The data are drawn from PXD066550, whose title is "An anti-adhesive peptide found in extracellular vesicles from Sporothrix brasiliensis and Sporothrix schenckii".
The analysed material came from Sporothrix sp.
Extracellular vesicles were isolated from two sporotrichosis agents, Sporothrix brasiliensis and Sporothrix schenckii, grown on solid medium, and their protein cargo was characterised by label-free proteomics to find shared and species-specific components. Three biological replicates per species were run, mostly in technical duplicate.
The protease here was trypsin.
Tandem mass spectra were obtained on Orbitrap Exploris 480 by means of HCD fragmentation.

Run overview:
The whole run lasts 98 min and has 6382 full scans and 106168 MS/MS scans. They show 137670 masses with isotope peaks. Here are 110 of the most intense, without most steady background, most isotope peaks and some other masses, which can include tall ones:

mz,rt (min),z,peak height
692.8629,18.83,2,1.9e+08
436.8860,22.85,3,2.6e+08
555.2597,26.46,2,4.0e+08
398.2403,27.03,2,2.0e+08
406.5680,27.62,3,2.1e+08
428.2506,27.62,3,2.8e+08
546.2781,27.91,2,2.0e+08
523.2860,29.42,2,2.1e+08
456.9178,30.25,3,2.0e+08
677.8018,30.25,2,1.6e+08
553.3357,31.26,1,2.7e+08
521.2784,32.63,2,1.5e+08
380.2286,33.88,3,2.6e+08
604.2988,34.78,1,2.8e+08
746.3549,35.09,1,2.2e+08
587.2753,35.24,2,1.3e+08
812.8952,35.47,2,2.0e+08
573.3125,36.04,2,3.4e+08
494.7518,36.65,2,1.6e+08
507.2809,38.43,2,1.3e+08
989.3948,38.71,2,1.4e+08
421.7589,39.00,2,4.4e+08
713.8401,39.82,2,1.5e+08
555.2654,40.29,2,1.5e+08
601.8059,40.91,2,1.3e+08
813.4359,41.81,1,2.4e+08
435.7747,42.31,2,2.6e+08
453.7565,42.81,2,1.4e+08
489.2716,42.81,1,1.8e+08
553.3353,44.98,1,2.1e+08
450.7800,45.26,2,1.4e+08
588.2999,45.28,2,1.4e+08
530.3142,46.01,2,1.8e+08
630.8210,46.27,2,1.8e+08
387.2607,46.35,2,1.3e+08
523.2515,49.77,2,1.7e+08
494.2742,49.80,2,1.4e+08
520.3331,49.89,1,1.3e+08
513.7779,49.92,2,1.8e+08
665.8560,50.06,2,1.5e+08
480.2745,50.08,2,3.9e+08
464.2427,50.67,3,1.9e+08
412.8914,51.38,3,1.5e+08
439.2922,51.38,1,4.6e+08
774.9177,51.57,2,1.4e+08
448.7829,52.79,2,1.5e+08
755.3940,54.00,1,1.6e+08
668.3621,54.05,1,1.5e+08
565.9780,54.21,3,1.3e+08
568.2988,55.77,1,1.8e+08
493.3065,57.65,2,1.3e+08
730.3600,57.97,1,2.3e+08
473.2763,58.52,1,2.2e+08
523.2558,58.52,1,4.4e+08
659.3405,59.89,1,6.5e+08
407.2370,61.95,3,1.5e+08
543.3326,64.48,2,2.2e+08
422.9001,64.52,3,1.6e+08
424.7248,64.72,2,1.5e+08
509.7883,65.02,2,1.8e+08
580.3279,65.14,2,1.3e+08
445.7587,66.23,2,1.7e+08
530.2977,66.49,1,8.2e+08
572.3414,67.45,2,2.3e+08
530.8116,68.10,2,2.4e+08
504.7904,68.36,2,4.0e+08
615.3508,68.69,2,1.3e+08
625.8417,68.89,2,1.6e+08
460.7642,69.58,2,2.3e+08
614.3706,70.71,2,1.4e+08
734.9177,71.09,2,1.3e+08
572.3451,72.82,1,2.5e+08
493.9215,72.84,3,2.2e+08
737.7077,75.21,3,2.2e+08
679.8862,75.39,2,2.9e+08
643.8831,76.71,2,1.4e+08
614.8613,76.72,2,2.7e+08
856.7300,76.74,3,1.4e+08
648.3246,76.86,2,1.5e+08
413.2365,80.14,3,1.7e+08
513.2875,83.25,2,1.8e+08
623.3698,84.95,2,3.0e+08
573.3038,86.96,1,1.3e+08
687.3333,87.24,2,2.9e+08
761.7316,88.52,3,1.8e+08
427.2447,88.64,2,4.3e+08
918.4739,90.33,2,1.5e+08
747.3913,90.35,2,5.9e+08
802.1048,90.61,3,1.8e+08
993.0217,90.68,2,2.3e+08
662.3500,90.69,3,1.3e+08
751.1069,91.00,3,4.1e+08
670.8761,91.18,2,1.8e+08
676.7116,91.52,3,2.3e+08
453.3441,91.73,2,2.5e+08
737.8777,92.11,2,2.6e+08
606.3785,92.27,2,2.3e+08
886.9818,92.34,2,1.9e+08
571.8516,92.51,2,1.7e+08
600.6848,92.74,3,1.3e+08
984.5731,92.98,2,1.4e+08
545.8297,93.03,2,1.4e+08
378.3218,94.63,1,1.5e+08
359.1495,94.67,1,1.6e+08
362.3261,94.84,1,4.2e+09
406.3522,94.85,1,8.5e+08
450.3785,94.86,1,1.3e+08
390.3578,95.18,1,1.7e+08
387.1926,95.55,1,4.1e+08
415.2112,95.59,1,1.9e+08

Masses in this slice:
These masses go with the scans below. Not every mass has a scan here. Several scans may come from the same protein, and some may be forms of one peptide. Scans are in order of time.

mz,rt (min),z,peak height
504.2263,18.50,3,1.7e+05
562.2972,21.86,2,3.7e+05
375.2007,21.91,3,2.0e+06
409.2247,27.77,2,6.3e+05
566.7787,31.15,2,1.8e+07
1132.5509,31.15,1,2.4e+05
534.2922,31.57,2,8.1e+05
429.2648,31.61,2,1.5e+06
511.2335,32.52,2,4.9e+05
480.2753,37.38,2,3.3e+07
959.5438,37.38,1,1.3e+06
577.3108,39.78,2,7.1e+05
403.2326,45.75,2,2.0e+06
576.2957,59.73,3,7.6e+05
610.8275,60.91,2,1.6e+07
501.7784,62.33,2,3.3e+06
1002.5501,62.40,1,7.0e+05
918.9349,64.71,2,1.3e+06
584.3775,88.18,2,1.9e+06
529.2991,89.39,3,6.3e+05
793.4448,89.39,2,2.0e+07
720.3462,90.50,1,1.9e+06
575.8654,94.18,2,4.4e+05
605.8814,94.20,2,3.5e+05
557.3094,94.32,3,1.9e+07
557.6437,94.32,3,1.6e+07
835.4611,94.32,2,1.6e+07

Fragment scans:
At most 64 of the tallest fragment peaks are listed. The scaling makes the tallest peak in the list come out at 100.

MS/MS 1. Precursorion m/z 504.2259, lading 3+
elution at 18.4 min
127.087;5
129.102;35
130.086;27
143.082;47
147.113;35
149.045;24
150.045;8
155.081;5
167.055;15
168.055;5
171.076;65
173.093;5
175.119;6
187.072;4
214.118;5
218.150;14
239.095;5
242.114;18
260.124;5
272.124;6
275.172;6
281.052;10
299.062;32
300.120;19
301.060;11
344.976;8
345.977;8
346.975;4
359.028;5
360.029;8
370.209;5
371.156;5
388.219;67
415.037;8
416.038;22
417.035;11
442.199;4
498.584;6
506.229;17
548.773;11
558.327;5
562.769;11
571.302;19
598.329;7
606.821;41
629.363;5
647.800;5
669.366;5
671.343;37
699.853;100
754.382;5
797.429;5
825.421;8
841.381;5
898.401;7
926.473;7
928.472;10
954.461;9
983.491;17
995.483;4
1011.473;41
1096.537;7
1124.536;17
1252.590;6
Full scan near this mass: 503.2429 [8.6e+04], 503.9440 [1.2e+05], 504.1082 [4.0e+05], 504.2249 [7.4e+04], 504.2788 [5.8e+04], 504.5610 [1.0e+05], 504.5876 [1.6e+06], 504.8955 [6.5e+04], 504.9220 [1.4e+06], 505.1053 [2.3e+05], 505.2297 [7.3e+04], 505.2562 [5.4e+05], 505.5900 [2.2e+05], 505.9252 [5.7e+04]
Peptide matches: no reliable match

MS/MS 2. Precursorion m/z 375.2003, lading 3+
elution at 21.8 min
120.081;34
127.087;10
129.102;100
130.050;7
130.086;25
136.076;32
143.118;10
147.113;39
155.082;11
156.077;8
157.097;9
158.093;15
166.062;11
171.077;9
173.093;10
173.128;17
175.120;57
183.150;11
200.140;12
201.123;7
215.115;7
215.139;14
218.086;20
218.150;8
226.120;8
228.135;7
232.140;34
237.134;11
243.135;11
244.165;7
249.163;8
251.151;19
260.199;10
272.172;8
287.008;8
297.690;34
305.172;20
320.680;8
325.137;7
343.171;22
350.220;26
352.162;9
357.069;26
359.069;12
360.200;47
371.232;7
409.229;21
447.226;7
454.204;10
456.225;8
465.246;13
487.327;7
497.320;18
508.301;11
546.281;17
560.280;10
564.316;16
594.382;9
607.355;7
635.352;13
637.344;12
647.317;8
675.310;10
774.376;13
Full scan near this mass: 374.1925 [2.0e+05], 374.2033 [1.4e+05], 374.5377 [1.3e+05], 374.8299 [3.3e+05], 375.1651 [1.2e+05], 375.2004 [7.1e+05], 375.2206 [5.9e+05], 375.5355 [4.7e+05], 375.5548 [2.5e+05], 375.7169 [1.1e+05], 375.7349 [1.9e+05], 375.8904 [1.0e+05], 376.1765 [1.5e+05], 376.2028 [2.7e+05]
Peptide matches:
- VLHVDAEQGR	0.99
Assigned peaks:
- y1, 175.120
- y2, 232.140
- y3, 360.200
- y5, 560.280
- y6, 675.310
- y7, 774.376
- y8^2, 456.225
- b3, 350.220
- b5, 564.316
- b6, 635.352
- y1-NH3, 158.093
- y2-NH3, 215.115
- y3-NH3, 343.171
- a6, 607.355
- internal-HVD, 352.162
- internal-LHVD, 465.246

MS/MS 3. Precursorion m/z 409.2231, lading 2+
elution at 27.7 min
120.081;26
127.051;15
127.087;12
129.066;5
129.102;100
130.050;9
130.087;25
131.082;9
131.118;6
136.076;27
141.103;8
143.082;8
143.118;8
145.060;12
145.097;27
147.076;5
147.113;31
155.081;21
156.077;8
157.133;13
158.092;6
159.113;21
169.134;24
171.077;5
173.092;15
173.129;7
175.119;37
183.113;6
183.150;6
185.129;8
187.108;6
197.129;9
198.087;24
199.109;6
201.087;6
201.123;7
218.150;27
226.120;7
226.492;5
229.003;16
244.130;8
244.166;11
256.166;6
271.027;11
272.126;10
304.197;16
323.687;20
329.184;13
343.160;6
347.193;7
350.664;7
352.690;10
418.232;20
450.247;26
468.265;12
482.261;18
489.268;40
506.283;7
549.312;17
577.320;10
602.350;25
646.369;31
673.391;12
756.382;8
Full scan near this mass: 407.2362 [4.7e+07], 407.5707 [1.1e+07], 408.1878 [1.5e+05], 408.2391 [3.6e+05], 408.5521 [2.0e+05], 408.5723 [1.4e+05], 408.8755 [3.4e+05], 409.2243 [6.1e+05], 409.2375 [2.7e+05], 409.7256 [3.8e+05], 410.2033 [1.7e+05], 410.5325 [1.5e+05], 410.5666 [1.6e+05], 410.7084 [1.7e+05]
Peptide matches:
- (+43.01)-TAIAAEAK	0.90
Assigned peaks:
- y1, 147.113
- y2, 218.150
- y3, 347.193
- y4, 418.232
- y5, 489.268
- y6, 602.350
- y7, 673.391
- b1, 145.060
- b3, 329.184
- y1-H2O, 129.102
- y1-NH3, 130.087
- y2-NH3, 201.123
- b2-H2O, 198.087
- internal-AIA, 256.166
- internal-AAE, 272.126
- internal-AAEA, 343.160

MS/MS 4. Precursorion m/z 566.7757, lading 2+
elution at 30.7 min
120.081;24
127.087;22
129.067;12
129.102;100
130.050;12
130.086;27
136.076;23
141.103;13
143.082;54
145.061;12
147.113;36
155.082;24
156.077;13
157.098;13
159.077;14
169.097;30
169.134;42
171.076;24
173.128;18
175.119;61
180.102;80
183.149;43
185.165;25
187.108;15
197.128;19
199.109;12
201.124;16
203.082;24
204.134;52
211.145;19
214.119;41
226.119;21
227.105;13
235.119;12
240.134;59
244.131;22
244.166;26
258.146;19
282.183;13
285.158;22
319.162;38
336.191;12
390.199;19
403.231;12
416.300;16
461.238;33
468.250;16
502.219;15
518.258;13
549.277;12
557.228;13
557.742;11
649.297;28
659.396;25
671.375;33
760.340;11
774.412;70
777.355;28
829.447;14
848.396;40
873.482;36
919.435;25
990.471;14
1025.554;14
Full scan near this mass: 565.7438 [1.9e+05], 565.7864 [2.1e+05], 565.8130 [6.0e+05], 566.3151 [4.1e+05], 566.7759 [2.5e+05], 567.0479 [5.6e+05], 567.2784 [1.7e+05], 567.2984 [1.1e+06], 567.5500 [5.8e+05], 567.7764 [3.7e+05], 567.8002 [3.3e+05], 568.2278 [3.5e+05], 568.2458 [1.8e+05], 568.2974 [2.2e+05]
Peptide matches:
- AAAAAQMDIDR	0.99
Assigned peaks:
- y1, 175.119
- y3, 403.231
- y4, 518.258
- y5, 649.297
- y6, 777.355
- y7, 848.396
- y8, 919.435
- y9, 990.471
- b2, 143.082
- b3, 214.119
- b4, 285.158

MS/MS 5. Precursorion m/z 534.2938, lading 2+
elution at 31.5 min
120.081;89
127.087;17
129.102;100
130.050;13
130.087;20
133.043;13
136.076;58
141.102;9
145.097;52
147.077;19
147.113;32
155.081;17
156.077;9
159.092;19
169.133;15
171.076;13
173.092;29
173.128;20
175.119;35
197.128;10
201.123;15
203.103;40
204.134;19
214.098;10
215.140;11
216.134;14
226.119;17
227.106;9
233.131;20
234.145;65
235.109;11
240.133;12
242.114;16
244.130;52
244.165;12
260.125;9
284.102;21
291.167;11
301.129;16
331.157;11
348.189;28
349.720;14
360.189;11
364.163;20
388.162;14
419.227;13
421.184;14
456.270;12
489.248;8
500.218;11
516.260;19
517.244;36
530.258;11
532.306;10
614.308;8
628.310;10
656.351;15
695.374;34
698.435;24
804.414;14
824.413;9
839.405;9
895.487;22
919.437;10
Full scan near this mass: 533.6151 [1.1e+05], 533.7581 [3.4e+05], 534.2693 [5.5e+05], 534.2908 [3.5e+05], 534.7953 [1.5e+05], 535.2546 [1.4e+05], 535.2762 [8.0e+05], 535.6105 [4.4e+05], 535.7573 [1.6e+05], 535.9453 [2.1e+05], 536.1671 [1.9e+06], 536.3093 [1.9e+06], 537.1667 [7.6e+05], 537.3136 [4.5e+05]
Peptide matches:
- TASIYIQSGK	0.99
Assigned peaks:
- y1, 147.113
- y2, 204.134
- y3, 291.167
- y4, 419.227
- y5, 532.306
- y6, 695.374
- y6^2, 348.189
- y8, 895.487
- b2, 173.092
- b3, 260.125
- y1-H2O, 129.102
- y1-NH3, 130.087
- b2-H2O, 155.081
- b3-H2O, 242.114
- a2, 145.097
- Y immonium, 136.076

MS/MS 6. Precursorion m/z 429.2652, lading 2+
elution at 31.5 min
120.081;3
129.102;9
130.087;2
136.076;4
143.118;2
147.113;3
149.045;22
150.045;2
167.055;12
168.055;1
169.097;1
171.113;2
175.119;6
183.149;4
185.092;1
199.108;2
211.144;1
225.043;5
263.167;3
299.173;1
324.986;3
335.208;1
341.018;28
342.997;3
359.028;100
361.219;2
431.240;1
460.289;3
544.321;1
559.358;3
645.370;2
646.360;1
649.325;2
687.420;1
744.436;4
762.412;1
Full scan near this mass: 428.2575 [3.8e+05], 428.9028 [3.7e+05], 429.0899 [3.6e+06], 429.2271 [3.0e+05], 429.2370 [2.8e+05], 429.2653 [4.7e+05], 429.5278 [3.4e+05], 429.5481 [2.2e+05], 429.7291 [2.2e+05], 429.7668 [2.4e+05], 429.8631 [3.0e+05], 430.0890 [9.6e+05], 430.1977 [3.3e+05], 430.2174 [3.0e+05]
Peptide matches:
- LGQVVSVR	0.90
Assigned peaks:
- y1, 175.119
- y3, 361.219
- y4, 460.289
- y5, 559.358
- y6, 687.420
- y7, 744.436
- b2, 171.113
- b3, 299.173
- y6-H2O^2, 335.208
- a2, 143.118

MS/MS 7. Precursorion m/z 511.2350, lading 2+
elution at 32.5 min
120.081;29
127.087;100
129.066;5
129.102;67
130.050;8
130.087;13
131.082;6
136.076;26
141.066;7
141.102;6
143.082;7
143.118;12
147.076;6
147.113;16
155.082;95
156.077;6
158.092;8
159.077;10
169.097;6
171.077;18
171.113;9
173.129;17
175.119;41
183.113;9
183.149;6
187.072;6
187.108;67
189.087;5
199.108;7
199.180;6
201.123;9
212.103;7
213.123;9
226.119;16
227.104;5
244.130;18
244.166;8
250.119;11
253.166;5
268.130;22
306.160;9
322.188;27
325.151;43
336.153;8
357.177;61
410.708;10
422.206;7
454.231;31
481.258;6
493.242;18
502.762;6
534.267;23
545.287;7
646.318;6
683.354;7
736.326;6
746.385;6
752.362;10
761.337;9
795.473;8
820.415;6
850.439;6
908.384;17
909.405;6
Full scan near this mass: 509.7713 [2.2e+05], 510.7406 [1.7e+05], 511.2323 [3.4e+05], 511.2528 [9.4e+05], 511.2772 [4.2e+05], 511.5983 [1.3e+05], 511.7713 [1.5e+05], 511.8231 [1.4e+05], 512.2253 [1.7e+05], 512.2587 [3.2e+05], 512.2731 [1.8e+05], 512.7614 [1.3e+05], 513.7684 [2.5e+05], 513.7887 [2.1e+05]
Peptide matches:
- LGDSDPDFR	0.95
Assigned peaks:
- y1, 175.119
- y2, 322.188
- y4, 534.267
- y5^2, 325.151
- y6, 736.326
- b2, 171.113
- y1-NH3, 158.092
- b3-H2O, 268.130
- a2, 143.118
- F immonium, 120.081

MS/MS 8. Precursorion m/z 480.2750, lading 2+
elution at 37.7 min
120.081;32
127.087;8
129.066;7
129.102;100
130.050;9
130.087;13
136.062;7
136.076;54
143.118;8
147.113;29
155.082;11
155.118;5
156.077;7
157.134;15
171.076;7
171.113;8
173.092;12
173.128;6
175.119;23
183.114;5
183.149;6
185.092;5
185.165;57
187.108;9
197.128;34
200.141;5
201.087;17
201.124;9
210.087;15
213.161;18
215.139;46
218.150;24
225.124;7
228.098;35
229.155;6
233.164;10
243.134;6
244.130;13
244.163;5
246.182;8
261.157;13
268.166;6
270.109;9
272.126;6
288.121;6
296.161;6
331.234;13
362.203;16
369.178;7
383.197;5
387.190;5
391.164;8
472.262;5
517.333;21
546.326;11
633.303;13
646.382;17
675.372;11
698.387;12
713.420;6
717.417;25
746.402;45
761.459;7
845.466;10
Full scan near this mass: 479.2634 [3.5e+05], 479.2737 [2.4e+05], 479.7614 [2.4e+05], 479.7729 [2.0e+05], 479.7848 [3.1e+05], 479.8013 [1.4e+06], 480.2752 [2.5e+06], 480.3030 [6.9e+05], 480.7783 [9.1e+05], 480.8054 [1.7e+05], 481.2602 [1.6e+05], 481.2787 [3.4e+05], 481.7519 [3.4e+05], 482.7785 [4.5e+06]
Peptide matches:
- ELAESVIAK	0.99
Assigned peaks:
- y1, 147.113
- y2, 218.150
- y3, 331.234
- y5, 517.333
- y6, 646.382
- y7, 717.417
- b2, 243.134
- y1-H2O, 129.102
- y1-NH3, 130.087
- y2-H2O, 200.141
- y2-NH3, 201.124
- b2-H2O, 225.124
- b3-H2O, 296.161
- a2, 215.139
- internal-AES-H2O, 270.109
- internal-AES, 288.121
- internal-AESV, 387.190

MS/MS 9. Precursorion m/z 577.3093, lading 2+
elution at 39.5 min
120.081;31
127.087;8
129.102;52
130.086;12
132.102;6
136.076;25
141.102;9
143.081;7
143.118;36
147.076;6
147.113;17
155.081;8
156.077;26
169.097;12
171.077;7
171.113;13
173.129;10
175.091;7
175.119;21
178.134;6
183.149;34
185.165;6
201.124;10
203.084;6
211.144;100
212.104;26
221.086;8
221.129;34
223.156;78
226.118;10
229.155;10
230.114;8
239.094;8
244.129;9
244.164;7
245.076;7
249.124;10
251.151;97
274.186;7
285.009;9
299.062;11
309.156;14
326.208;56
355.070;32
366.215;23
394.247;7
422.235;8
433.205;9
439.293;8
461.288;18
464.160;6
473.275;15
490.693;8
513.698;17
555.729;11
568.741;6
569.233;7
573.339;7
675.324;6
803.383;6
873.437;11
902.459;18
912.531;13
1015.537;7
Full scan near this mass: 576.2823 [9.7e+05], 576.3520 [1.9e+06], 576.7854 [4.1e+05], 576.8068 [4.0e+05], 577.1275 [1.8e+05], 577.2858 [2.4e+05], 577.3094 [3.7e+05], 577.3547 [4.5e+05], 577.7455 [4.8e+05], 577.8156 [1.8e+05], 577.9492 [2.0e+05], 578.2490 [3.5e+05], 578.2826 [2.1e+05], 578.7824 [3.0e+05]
Peptide matches:
- HLVDDGLEVR selected as M+1	0.99
Assigned peaks:
- y1, 175.119
- y2, 274.186
- y5, 573.339
- y7, 803.383
- y8, 902.459
- y9, 1015.537
- b2, 251.151
- a2, 223.156

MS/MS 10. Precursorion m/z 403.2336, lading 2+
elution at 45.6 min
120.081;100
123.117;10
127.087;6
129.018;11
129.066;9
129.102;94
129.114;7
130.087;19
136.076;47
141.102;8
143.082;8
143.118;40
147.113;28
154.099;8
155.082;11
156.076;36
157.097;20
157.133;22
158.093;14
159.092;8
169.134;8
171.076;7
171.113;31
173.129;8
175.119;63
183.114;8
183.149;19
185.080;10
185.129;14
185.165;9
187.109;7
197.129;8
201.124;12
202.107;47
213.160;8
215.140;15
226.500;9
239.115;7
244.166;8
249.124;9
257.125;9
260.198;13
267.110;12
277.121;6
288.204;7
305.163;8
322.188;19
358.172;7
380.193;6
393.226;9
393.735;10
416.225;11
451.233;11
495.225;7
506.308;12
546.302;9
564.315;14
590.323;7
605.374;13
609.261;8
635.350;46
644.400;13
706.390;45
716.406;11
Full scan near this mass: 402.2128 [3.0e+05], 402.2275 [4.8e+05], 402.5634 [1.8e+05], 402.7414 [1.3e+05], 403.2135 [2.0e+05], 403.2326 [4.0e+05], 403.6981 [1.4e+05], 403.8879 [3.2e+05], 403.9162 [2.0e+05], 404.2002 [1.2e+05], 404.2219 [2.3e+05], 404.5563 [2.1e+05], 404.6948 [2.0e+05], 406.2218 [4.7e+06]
Peptide matches:
- VAALEFR	0.99
Assigned peaks:
- y1, 175.119
- y2, 322.188
- y3, 451.233
- y4, 564.315
- y5, 635.350
- y6, 706.390
- b2, 171.113
- y1-NH3, 158.093
- y2-NH3, 305.163
- y4-H2O, 546.302
- a2, 143.118
- F immonium, 120.081
- R immonium, 129.114

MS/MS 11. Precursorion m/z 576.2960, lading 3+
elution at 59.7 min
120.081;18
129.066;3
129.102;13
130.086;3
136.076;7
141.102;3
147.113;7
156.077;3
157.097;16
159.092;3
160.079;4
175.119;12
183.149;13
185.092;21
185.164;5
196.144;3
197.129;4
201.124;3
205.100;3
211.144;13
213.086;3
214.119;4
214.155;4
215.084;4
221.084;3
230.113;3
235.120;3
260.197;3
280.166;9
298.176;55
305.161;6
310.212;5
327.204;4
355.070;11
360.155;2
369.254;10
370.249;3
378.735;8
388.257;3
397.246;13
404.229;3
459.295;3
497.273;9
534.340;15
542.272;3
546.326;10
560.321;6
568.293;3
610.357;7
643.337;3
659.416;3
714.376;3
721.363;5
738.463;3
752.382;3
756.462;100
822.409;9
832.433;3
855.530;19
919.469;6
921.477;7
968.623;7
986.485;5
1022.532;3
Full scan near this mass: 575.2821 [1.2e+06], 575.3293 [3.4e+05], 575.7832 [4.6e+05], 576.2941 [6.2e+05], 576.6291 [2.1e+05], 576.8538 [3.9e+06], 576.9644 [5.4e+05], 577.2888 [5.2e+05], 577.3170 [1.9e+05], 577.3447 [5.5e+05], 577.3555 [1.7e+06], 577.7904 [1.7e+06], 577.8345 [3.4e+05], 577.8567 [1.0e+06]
Peptide matches:
- QIFANPHSAAALEMAR	0.60
Assigned peaks:
- y1, 175.119
- y8, 832.433
- y9, 919.469
- y11-H2O^2, 568.293
- a2, 214.155
- F immonium, 120.081
Probable second peptide in the scan: SPIVPISAQLK, 2+, precursor 576.85. Ions: y1 147.113, b2 185.092, y2 260.197, b3 298.176, y3 388.257, b4 397.246, y4 459.295, y5 546.326, y7 756.462, y8 855.530

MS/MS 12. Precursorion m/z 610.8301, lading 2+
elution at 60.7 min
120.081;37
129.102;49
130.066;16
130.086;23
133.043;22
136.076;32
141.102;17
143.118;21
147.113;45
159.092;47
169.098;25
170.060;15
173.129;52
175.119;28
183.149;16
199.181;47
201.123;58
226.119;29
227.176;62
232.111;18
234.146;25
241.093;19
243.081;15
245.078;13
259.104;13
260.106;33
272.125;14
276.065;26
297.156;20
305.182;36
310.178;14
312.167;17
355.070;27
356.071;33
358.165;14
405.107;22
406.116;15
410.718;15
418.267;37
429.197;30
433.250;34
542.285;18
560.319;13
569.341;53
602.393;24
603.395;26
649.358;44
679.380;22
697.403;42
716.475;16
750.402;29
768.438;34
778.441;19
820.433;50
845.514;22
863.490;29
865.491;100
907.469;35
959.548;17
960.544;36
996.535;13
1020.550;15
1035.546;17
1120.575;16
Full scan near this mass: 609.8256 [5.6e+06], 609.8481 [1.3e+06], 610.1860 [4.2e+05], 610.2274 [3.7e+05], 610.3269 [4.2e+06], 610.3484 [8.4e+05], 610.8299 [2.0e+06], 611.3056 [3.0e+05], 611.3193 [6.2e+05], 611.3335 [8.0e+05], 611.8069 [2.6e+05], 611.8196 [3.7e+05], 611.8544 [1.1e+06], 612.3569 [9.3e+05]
Peptide matches:
- GGGSVLTPLEYK	0.90
Assigned peaks:
- y1, 147.113
- y2, 310.178
- y5, 649.358
- y6, 750.402
- y7, 863.490
- b4, 259.104
- y1-H2O, 129.102
- y1-NH3, 130.086
- b4-H2O, 241.093
- Y immonium, 136.076

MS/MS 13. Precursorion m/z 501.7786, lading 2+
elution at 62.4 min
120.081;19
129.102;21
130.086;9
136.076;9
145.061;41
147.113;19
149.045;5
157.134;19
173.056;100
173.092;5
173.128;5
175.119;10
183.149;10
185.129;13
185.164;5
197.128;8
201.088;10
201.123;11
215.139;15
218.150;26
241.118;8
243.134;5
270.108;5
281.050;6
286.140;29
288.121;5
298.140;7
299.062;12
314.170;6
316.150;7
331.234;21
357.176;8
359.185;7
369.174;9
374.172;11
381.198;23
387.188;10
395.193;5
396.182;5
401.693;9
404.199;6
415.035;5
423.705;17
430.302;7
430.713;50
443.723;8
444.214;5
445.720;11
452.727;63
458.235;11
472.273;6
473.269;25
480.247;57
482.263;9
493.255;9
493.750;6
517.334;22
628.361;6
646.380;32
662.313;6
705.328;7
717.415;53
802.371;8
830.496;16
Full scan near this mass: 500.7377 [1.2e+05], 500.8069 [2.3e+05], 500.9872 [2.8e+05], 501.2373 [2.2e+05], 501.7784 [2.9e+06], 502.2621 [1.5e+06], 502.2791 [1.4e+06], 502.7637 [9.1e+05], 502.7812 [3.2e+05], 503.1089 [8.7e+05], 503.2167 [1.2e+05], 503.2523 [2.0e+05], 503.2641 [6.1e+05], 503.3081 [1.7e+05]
Against scan 8, the neutral mass is about 43.01 Da heavier. Shared peaks include scan 8's y1, y2, y3, y5, y6 and y7. Shifted by that mass: scan 8's b2 to 286.140.
Peptide matches:
- (+43.01)-ELAESVIAK	0.90
Assigned peaks:
- y1, 147.113
- y2, 218.150
- y3, 331.234
- y4, 430.302
- y5, 517.334
- y6, 646.380
- y7, 717.415
- y8, 830.496
- b1, 173.056
- b2, 286.140
- b3, 357.176
- y1-H2O, 129.102
- y1-NH3, 130.086
- y2-NH3, 201.123
- y6-H2O, 628.361
- a1, 145.061
- internal-LA-CO, 157.134
- internal-AE-CO, 173.092
- internal-LA, 185.129
- internal-AE, 201.088
- internal-AES-H2O, 270.108
- internal-AES, 288.121
- internal-ESV-H2O, 298.140
- internal-LAE, 314.170
- internal-ESV, 316.150
- internal-AESV, 387.188

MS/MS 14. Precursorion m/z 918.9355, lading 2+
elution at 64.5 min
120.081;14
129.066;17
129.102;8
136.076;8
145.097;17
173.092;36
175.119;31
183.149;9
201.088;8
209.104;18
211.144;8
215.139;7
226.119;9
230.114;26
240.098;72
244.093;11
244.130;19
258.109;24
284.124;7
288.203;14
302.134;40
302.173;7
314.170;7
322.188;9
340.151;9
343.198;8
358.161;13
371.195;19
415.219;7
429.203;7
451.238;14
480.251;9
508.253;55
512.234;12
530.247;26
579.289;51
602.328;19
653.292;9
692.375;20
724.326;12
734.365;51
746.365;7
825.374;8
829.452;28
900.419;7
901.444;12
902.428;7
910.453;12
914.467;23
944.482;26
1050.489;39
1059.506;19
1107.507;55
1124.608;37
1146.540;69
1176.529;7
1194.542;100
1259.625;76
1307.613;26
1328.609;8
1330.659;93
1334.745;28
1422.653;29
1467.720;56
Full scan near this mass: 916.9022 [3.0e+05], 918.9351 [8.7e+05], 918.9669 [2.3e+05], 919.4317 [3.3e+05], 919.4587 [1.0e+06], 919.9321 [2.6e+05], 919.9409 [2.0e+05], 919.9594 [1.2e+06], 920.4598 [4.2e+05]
Peptide matches:
- TAELDISGPQTASDFER	0.99
Assigned peaks:
- y1, 175.119
- y5, 653.292
- y6, 724.326
- y7, 825.374
- y9, 1050.489
- y10, 1107.507
- y11, 1194.542
- y12, 1307.613
- y13, 1422.653
- b2, 173.092
- b3, 302.134
- b4, 415.219
- b5, 530.247
- y11-H2O, 1176.529
- b3-H2O, 284.124
- b5-H2O, 512.234
- a2, 145.097
- internal-AEL, 314.170
- internal-ELD-H2O, 340.151
- internal-ELD, 358.161
- F immonium, 120.081

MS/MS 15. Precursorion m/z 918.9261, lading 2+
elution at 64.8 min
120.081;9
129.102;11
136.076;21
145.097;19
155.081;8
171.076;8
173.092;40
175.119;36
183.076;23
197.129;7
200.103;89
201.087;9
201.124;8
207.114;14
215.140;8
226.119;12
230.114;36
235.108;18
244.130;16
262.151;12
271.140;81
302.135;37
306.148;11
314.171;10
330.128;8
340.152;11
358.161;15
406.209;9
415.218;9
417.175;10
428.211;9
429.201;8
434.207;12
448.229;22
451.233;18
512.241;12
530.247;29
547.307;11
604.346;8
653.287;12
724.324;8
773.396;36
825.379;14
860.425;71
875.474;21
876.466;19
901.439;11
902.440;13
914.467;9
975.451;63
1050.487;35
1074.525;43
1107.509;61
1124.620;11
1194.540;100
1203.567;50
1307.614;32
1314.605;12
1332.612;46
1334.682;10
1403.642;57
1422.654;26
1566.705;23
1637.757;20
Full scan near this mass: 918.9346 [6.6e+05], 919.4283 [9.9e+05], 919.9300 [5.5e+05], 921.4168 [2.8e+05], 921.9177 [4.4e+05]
The same precursor as scan 14 and at about the same time. Recurring here: that scan's y5, y6, y7, y9, y10, y11, y12 and y13.
Peptide matches:
- TAELDISGPQTASDFER	0.90
Assigned peaks:
- y1, 175.119
- y3, 451.233
- y5, 653.287
- y6, 724.324
- y7, 825.379
- y9, 1050.487
- y10, 1107.509
- y11, 1194.540
- y12, 1307.614
- y13, 1422.654
- b2, 173.092
- b3, 302.135
- b4, 415.218
- b5, 530.247
- y3-NH3, 434.207
- b2-H2O, 155.081
- b5-H2O, 512.241
- a2, 145.097
- internal-AEL, 314.171
- internal-ELD-H2O, 340.152
- internal-ELD, 358.161
- internal-AELD, 429.201
- F immonium, 120.081

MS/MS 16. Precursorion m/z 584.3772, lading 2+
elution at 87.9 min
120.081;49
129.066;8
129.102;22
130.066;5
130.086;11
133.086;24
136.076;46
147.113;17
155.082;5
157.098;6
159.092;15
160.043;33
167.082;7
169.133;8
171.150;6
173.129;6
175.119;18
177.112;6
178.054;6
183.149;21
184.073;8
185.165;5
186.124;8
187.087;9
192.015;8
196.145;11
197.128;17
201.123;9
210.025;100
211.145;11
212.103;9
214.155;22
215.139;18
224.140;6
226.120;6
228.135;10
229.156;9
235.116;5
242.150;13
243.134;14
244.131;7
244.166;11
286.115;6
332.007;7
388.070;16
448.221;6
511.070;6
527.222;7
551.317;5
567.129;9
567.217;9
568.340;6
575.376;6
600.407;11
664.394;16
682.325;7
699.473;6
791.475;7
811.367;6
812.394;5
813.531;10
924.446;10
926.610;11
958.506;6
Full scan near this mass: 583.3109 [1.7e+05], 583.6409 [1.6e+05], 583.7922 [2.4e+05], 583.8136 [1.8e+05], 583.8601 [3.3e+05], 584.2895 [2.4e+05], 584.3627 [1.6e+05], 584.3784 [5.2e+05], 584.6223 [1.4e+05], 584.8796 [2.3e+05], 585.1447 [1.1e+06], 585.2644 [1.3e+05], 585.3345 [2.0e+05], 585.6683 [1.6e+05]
Peptide matches:
- QIINVIQLVK	0.99
Assigned peaks:
- y1, 147.113
- y5, 600.407
- y6, 699.473
- y7, 813.531
- y8, 926.610
- b2, 242.150
- b5, 568.340
- y1-H2O, 129.102
- y1-NH3, 130.086
- y2-NH3, 229.156
- b2-H2O, 224.140
- b5-NH3, 551.317
- b6-NH3, 664.394
- b7-H2O, 791.475
- a2, 214.155
- p-H2O^2, 575.376

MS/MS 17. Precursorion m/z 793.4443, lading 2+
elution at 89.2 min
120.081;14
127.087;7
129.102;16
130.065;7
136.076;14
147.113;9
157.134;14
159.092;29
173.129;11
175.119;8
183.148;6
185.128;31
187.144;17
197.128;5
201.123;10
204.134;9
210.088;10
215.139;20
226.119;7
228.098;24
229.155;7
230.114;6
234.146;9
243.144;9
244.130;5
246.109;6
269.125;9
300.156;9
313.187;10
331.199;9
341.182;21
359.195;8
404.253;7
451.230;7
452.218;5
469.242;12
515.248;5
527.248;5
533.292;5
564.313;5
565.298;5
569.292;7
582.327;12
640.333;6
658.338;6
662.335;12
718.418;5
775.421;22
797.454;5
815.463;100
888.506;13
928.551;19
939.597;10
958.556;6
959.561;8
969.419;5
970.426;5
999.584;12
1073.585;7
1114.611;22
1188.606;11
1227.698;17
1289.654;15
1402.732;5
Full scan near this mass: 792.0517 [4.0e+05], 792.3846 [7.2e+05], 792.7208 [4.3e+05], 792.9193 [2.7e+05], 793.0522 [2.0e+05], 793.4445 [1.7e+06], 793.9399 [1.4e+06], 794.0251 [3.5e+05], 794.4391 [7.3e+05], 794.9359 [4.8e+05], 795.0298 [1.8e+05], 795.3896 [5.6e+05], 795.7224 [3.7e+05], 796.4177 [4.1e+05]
Peptide matches:
- ASSILDALPGNSLISK	0.99
Assigned peaks:
- y1, 147.113
- y2, 234.146
- y7, 718.418
- y8, 815.463
- y9, 928.551
- y10, 999.584
- y11, 1114.611
- y12, 1227.698
- b3, 246.109
- b4, 359.195
- b7, 658.338
- y1-H2O, 129.102
- y8-H2O, 797.454
- b3-H2O, 228.098
- b4-H2O, 341.182
- b6-H2O, 569.292
- b7-H2O, 640.333
- a4, 331.199
- internal-PGN, 269.125
- internal-LDA, 300.156
- internal-PGNSL, 469.242
- internal-PGNSLI, 582.327
Probable second peptide in the scan: IALTDNAIIEESLGK, 2+, precursor 793.93. Ions: b2 185.128, y2 204.134, y4 404.253, y5 533.292, y6 662.335, y7 775.421, y8 888.506, y10 1073.585, y11 1188.606, y12 1289.654

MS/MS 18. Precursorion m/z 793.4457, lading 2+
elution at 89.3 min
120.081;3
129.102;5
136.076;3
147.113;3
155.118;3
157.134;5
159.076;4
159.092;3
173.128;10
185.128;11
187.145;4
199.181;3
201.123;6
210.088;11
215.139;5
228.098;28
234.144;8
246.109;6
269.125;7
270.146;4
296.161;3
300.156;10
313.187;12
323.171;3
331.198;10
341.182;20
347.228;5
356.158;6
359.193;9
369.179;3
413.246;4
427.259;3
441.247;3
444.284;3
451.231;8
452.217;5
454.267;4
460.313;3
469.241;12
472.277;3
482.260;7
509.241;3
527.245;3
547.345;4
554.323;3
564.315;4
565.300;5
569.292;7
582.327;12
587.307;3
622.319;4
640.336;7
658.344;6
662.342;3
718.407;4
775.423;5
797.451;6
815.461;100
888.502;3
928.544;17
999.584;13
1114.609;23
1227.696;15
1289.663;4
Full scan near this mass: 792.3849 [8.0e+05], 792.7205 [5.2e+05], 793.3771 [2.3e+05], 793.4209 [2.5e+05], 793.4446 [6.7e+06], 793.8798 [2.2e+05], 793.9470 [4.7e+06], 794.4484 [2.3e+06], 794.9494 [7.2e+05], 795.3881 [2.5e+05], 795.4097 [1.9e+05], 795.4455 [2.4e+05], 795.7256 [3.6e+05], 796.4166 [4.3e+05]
Same precursor as scan 17 and at about the same time. The peaks in common include scan 17's y1, y2, y7, y8, y9, y10, y11 and y12.
Peptide matches:
- ASSILDALPGNSLISK	0.99
Assigned peaks:
- y1, 147.113
- y2, 234.144
- y3, 347.228
- y4, 460.313
- y5, 547.345
- y7, 718.407
- y8, 815.461
- y9, 928.544
- y10, 999.584
- y11, 1114.609
- y12, 1227.696
- b2, 159.076
- b3, 246.109
- b4, 359.193
- b5, 472.277
- b6, 587.307
- b7, 658.344
- y1-H2O, 129.102
- y8-H2O, 797.451
- b3-H2O, 228.098
- b4-H2O, 341.182
- b5-H2O, 454.267
- b6-H2O, 569.292
- b7-H2O, 640.336
- a4, 331.198
- a5, 444.284
- internal-AL-CO, 157.134
- internal-SI-CO, 173.128
- internal-AL, 185.128
- internal-SI, 201.123
- internal-PGN, 269.125
- internal-LDA, 300.156
- internal-PGNS, 356.158
- internal-PGNSL, 469.241
- internal-PGNSLI, 582.327

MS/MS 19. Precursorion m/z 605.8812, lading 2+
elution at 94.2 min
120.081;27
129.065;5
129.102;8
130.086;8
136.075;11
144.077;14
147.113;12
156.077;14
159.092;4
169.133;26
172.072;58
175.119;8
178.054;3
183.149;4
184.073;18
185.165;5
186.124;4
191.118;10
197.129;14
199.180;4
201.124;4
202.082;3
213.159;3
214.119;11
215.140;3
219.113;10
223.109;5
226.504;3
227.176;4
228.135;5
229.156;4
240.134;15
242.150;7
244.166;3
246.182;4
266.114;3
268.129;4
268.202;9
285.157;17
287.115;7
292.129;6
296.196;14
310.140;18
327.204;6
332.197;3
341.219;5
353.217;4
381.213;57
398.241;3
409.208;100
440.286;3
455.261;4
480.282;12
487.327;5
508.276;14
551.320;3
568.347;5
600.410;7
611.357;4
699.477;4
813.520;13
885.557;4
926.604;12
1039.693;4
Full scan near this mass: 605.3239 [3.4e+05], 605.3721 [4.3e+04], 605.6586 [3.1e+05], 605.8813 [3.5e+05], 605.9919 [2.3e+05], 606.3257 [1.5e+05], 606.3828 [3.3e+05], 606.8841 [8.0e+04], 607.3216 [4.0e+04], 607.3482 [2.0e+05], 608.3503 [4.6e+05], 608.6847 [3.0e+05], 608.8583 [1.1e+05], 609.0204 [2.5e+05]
Compared with scan 16, this peptide measures about 43.01 Da heavier. The peaks in common include that scan's y1, y5, y6, y7 and y8. Moved by the same mass: that scan's b2 to 285.157, b5 to 611.357.
Peptide matches:
- (+43.01)-QIINVIQLVK	0.90
Assigned peaks:
- y1, 147.113
- y2, 246.182
- y4, 487.327
- y5, 600.410
- y6, 699.477
- y7, 813.520
- y8, 926.604
- y9, 1039.693
- b1, 172.072
- b2, 285.157
- b3, 398.241
- b5, 611.357
- y1-H2O, 129.102
- y1-NH3, 130.086
- y2-NH3, 229.156
- b2-NH3, 268.129
- b3-NH3, 381.213
- a1, 144.077
- internal-INV, 327.204
- internal-IIN, 341.219
- internal-IINV, 440.286
- internal-NVIQ, 455.261

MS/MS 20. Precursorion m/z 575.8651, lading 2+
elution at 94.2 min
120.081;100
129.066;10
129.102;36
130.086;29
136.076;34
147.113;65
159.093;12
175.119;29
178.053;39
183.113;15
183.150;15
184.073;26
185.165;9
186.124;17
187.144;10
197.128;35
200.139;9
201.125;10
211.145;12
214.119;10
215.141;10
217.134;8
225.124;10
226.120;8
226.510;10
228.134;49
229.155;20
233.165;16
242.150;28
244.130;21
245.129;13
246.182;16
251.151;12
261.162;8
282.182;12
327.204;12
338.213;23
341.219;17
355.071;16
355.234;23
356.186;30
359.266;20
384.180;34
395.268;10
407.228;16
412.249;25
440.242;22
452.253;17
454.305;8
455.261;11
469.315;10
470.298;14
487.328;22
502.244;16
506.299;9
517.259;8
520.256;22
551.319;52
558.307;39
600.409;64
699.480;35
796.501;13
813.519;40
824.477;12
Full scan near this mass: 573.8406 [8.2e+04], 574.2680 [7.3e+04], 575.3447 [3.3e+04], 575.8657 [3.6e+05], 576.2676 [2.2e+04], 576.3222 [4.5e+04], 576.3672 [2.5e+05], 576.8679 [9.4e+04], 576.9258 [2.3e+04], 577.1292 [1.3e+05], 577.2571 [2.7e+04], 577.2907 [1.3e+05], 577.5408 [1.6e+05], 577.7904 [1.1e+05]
Compared with scan 16, this peptide measures about 17.02 Da lighter. Shared peaks include that scan's y1, y5, y6 and y7. Shifted by that mass: scan 16's b2 to 225.124, b5 to 551.319.
Peptide matches:
- (-17.03)-QIINVIQLVK	0.99
Assigned peaks:
- y1, 147.113
- y2, 246.182
- y3, 359.266
- y4, 487.328
- y5, 600.409
- y6, 699.480
- y7, 813.519
- b2, 225.124
- b3, 338.213
- b4, 452.253
- b5, 551.319
- y1-H2O, 129.102
- y1-NH3, 130.086
- y2-NH3, 229.155
- y4-H2O, 469.315
- y4-NH3, 470.298
- y7-NH3, 796.501
- a2, 197.128
- internal-INV, 327.204
- internal-IIN, 341.219
- internal-IQL, 355.234
- internal-VIQL, 454.305
- internal-NVIQ, 455.261

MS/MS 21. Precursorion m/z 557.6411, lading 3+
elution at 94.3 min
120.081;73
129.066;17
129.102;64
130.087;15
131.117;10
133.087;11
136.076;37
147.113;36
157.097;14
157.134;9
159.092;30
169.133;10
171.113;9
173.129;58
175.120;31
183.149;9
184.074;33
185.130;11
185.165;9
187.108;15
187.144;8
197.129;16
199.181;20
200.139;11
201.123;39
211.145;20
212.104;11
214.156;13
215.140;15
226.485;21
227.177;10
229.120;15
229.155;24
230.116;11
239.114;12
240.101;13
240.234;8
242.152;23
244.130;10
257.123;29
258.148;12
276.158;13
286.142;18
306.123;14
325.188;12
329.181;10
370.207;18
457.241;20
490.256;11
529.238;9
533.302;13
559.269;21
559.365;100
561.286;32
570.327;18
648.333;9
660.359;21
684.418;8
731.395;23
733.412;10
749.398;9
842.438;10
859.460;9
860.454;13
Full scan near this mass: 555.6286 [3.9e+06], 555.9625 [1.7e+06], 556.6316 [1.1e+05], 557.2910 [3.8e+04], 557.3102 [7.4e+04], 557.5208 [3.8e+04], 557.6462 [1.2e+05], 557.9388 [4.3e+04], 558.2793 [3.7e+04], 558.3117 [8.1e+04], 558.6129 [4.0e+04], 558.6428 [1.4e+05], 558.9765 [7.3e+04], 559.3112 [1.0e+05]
Peptide matches:
- SLQQILQQAVADVEK selected as M+1	0.75
- SLQQILQ(+0.98)QAVADVEK	0.15
Assigned peaks (first sequence):
- y1, 147.113
- y2, 276.158
- y4, 490.256
- y5, 561.286
- y6, 660.359
- y7, 731.395
- y8, 859.460
- b2, 201.123
- b3, 329.181
- b4, 457.241
- b5, 570.327
- y1-H2O, 129.102
- y1-NH3, 130.087
- y2-H2O, 258.148
- y8-NH3, 842.438
- a2, 173.129
- internal-AVA, 242.152
- internal-VAD, 286.142
- internal-LQQ, 370.207

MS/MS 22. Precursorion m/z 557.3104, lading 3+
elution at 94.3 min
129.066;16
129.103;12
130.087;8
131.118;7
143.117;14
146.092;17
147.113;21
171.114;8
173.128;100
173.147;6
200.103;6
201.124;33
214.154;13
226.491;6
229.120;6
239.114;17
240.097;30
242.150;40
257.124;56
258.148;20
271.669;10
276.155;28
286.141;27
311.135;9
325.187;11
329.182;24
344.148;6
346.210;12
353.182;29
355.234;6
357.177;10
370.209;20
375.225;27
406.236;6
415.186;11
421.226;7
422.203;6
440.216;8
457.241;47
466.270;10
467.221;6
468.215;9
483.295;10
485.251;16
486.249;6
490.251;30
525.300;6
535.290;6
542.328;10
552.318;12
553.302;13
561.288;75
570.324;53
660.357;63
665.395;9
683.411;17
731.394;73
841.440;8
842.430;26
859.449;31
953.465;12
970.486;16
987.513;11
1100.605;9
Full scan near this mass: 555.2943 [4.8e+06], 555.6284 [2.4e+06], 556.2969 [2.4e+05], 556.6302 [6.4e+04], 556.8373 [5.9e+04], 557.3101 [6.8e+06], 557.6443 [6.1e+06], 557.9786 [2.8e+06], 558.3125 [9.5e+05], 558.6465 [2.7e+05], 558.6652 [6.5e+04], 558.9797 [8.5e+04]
Peptide matches:
- SLQQILQQAVADVEK	0.99
Assigned peaks:
- y1, 147.113
- y2, 276.155
- y3, 375.225
- y4, 490.251
- y5, 561.288
- y6, 660.357
- y7, 731.394
- y8, 859.449
- y9, 987.513
- y10, 1100.605
- b2, 201.124
- b3, 329.182
- b4, 457.241
- b5, 570.324
- b6, 683.411
- y1-H2O, 129.103
- y1-NH3, 130.087
- y2-H2O, 258.148
- y8-H2O, 841.440
- y8-NH3, 842.430
- y8-H2O^2, 421.226
- y9-NH3, 970.486
- y9-H2O^2, 485.251
- b4-NH3, 440.216
- b5-H2O, 552.318
- b5-NH3, 553.302
- b6-H2O, 665.395
- a2, 173.128
- a5, 542.328
- internal-AV-CO, 143.117
- internal-AV, 171.114
- internal-QA, 200.103
- internal-LQ-CO, 214.154
- internal-VE, 229.120
- internal-LQ, 242.150
- internal-QQ, 257.124
- internal-VAD, 286.141
- internal-DVE, 344.148
- internal-QIL, 355.234
- internal-AVAD, 357.177
- internal-LQQ, 370.209
- internal-ADVE, 415.186
- internal-LQQI, 483.295

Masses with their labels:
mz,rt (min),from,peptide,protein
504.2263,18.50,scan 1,unknown,-
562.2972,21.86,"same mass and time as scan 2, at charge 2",VLHVDAEQGR,RRP5
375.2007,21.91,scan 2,VLHVDAEQGR,RRP5
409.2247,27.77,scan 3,(+43.01)-TAIAAEAK,ATP4
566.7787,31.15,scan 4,AAAAAQMDIDR,a variant or close relative of RRP5
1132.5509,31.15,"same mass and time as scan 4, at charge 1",AAAAAQMDIDR,a variant or close relative of RRP5
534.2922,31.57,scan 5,TASIYIQSGK,RRP5
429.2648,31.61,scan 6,LGQVVSVR,a variant or close relative of RRP5
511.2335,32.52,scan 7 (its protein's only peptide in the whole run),LGDSDPDFR,TATA-binding protein interacting (TIP20) domain-containing protein (A0ABP0CJD6) (rests on one peptide)
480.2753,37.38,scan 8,ELAESVIAK,ATP4
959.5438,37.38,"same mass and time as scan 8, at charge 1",ELAESVIAK,ATP4
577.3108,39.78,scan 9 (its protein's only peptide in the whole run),HLVDDGLEVR selected as M+1,TATA-binding protein interacting (TIP20) domain-containing protein (A0ABP0CJD6) (rests on one peptide)
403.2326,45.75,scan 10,VAALEFR,RRP5
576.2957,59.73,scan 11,QIFANPHSAAALEMAR (uncertain),"pis1, if the peptide is right"
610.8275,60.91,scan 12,GGGSVLTPLEYK,a variant or close relative of RRP5
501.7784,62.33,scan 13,(+43.01)-ELAESVIAK,ATP4
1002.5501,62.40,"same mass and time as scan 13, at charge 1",(+43.01)-ELAESVIAK,ATP4
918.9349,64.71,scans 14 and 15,TAELDISGPQTASDFER,RRP5
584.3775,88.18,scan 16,QIINVIQLVK,a variant or close relative of pis1
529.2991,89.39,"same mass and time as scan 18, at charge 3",ASSILDALPGNSLISK,ATP4
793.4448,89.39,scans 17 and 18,ASSILDALPGNSLISK,ATP4
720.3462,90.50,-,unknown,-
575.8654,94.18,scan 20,(-17.03)-QIINVIQLVK,a variant or close relative of pis1
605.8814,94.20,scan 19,(+43.01)-QIINVIQLVK,a variant or close relative of pis1
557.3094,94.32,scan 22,SLQQILQQAVADVEK,ATP4
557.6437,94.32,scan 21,SLQQILQQAVADVEK selected as M+1 (uncertain),ATP4
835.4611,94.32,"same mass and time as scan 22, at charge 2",SLQQILQQAVADVEK,ATP4

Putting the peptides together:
- Scans 2, 4, 5, 6, 10, 12, 14 and 15: 7 peptides of rRNA bioproteinsis protein rrp5 (RRP5, A0ABP0BAB9, Sporothrix eucalyptigena) or of its close relatives.
- Scans 3, 8, 13, 17, 18, 21 and 22: 4 peptides of ATP synthase subunit 4 (ATP4, A0ABP0BSR6, Sporothrix eucalyptigena). These scans cover residues 49-64, 178-185, 205-213 and 223-237 of its 243 residues.
- Scans 7 and 9: 2 peptides of TATA-binding protein interacting (TIP20) domain-containing protein (SEUCBS140593_007837, A0ABP0CJD6, Sporothrix eucalyptigena). These scans cover residues 21-29 and 1205-1214 of its 1367 residues.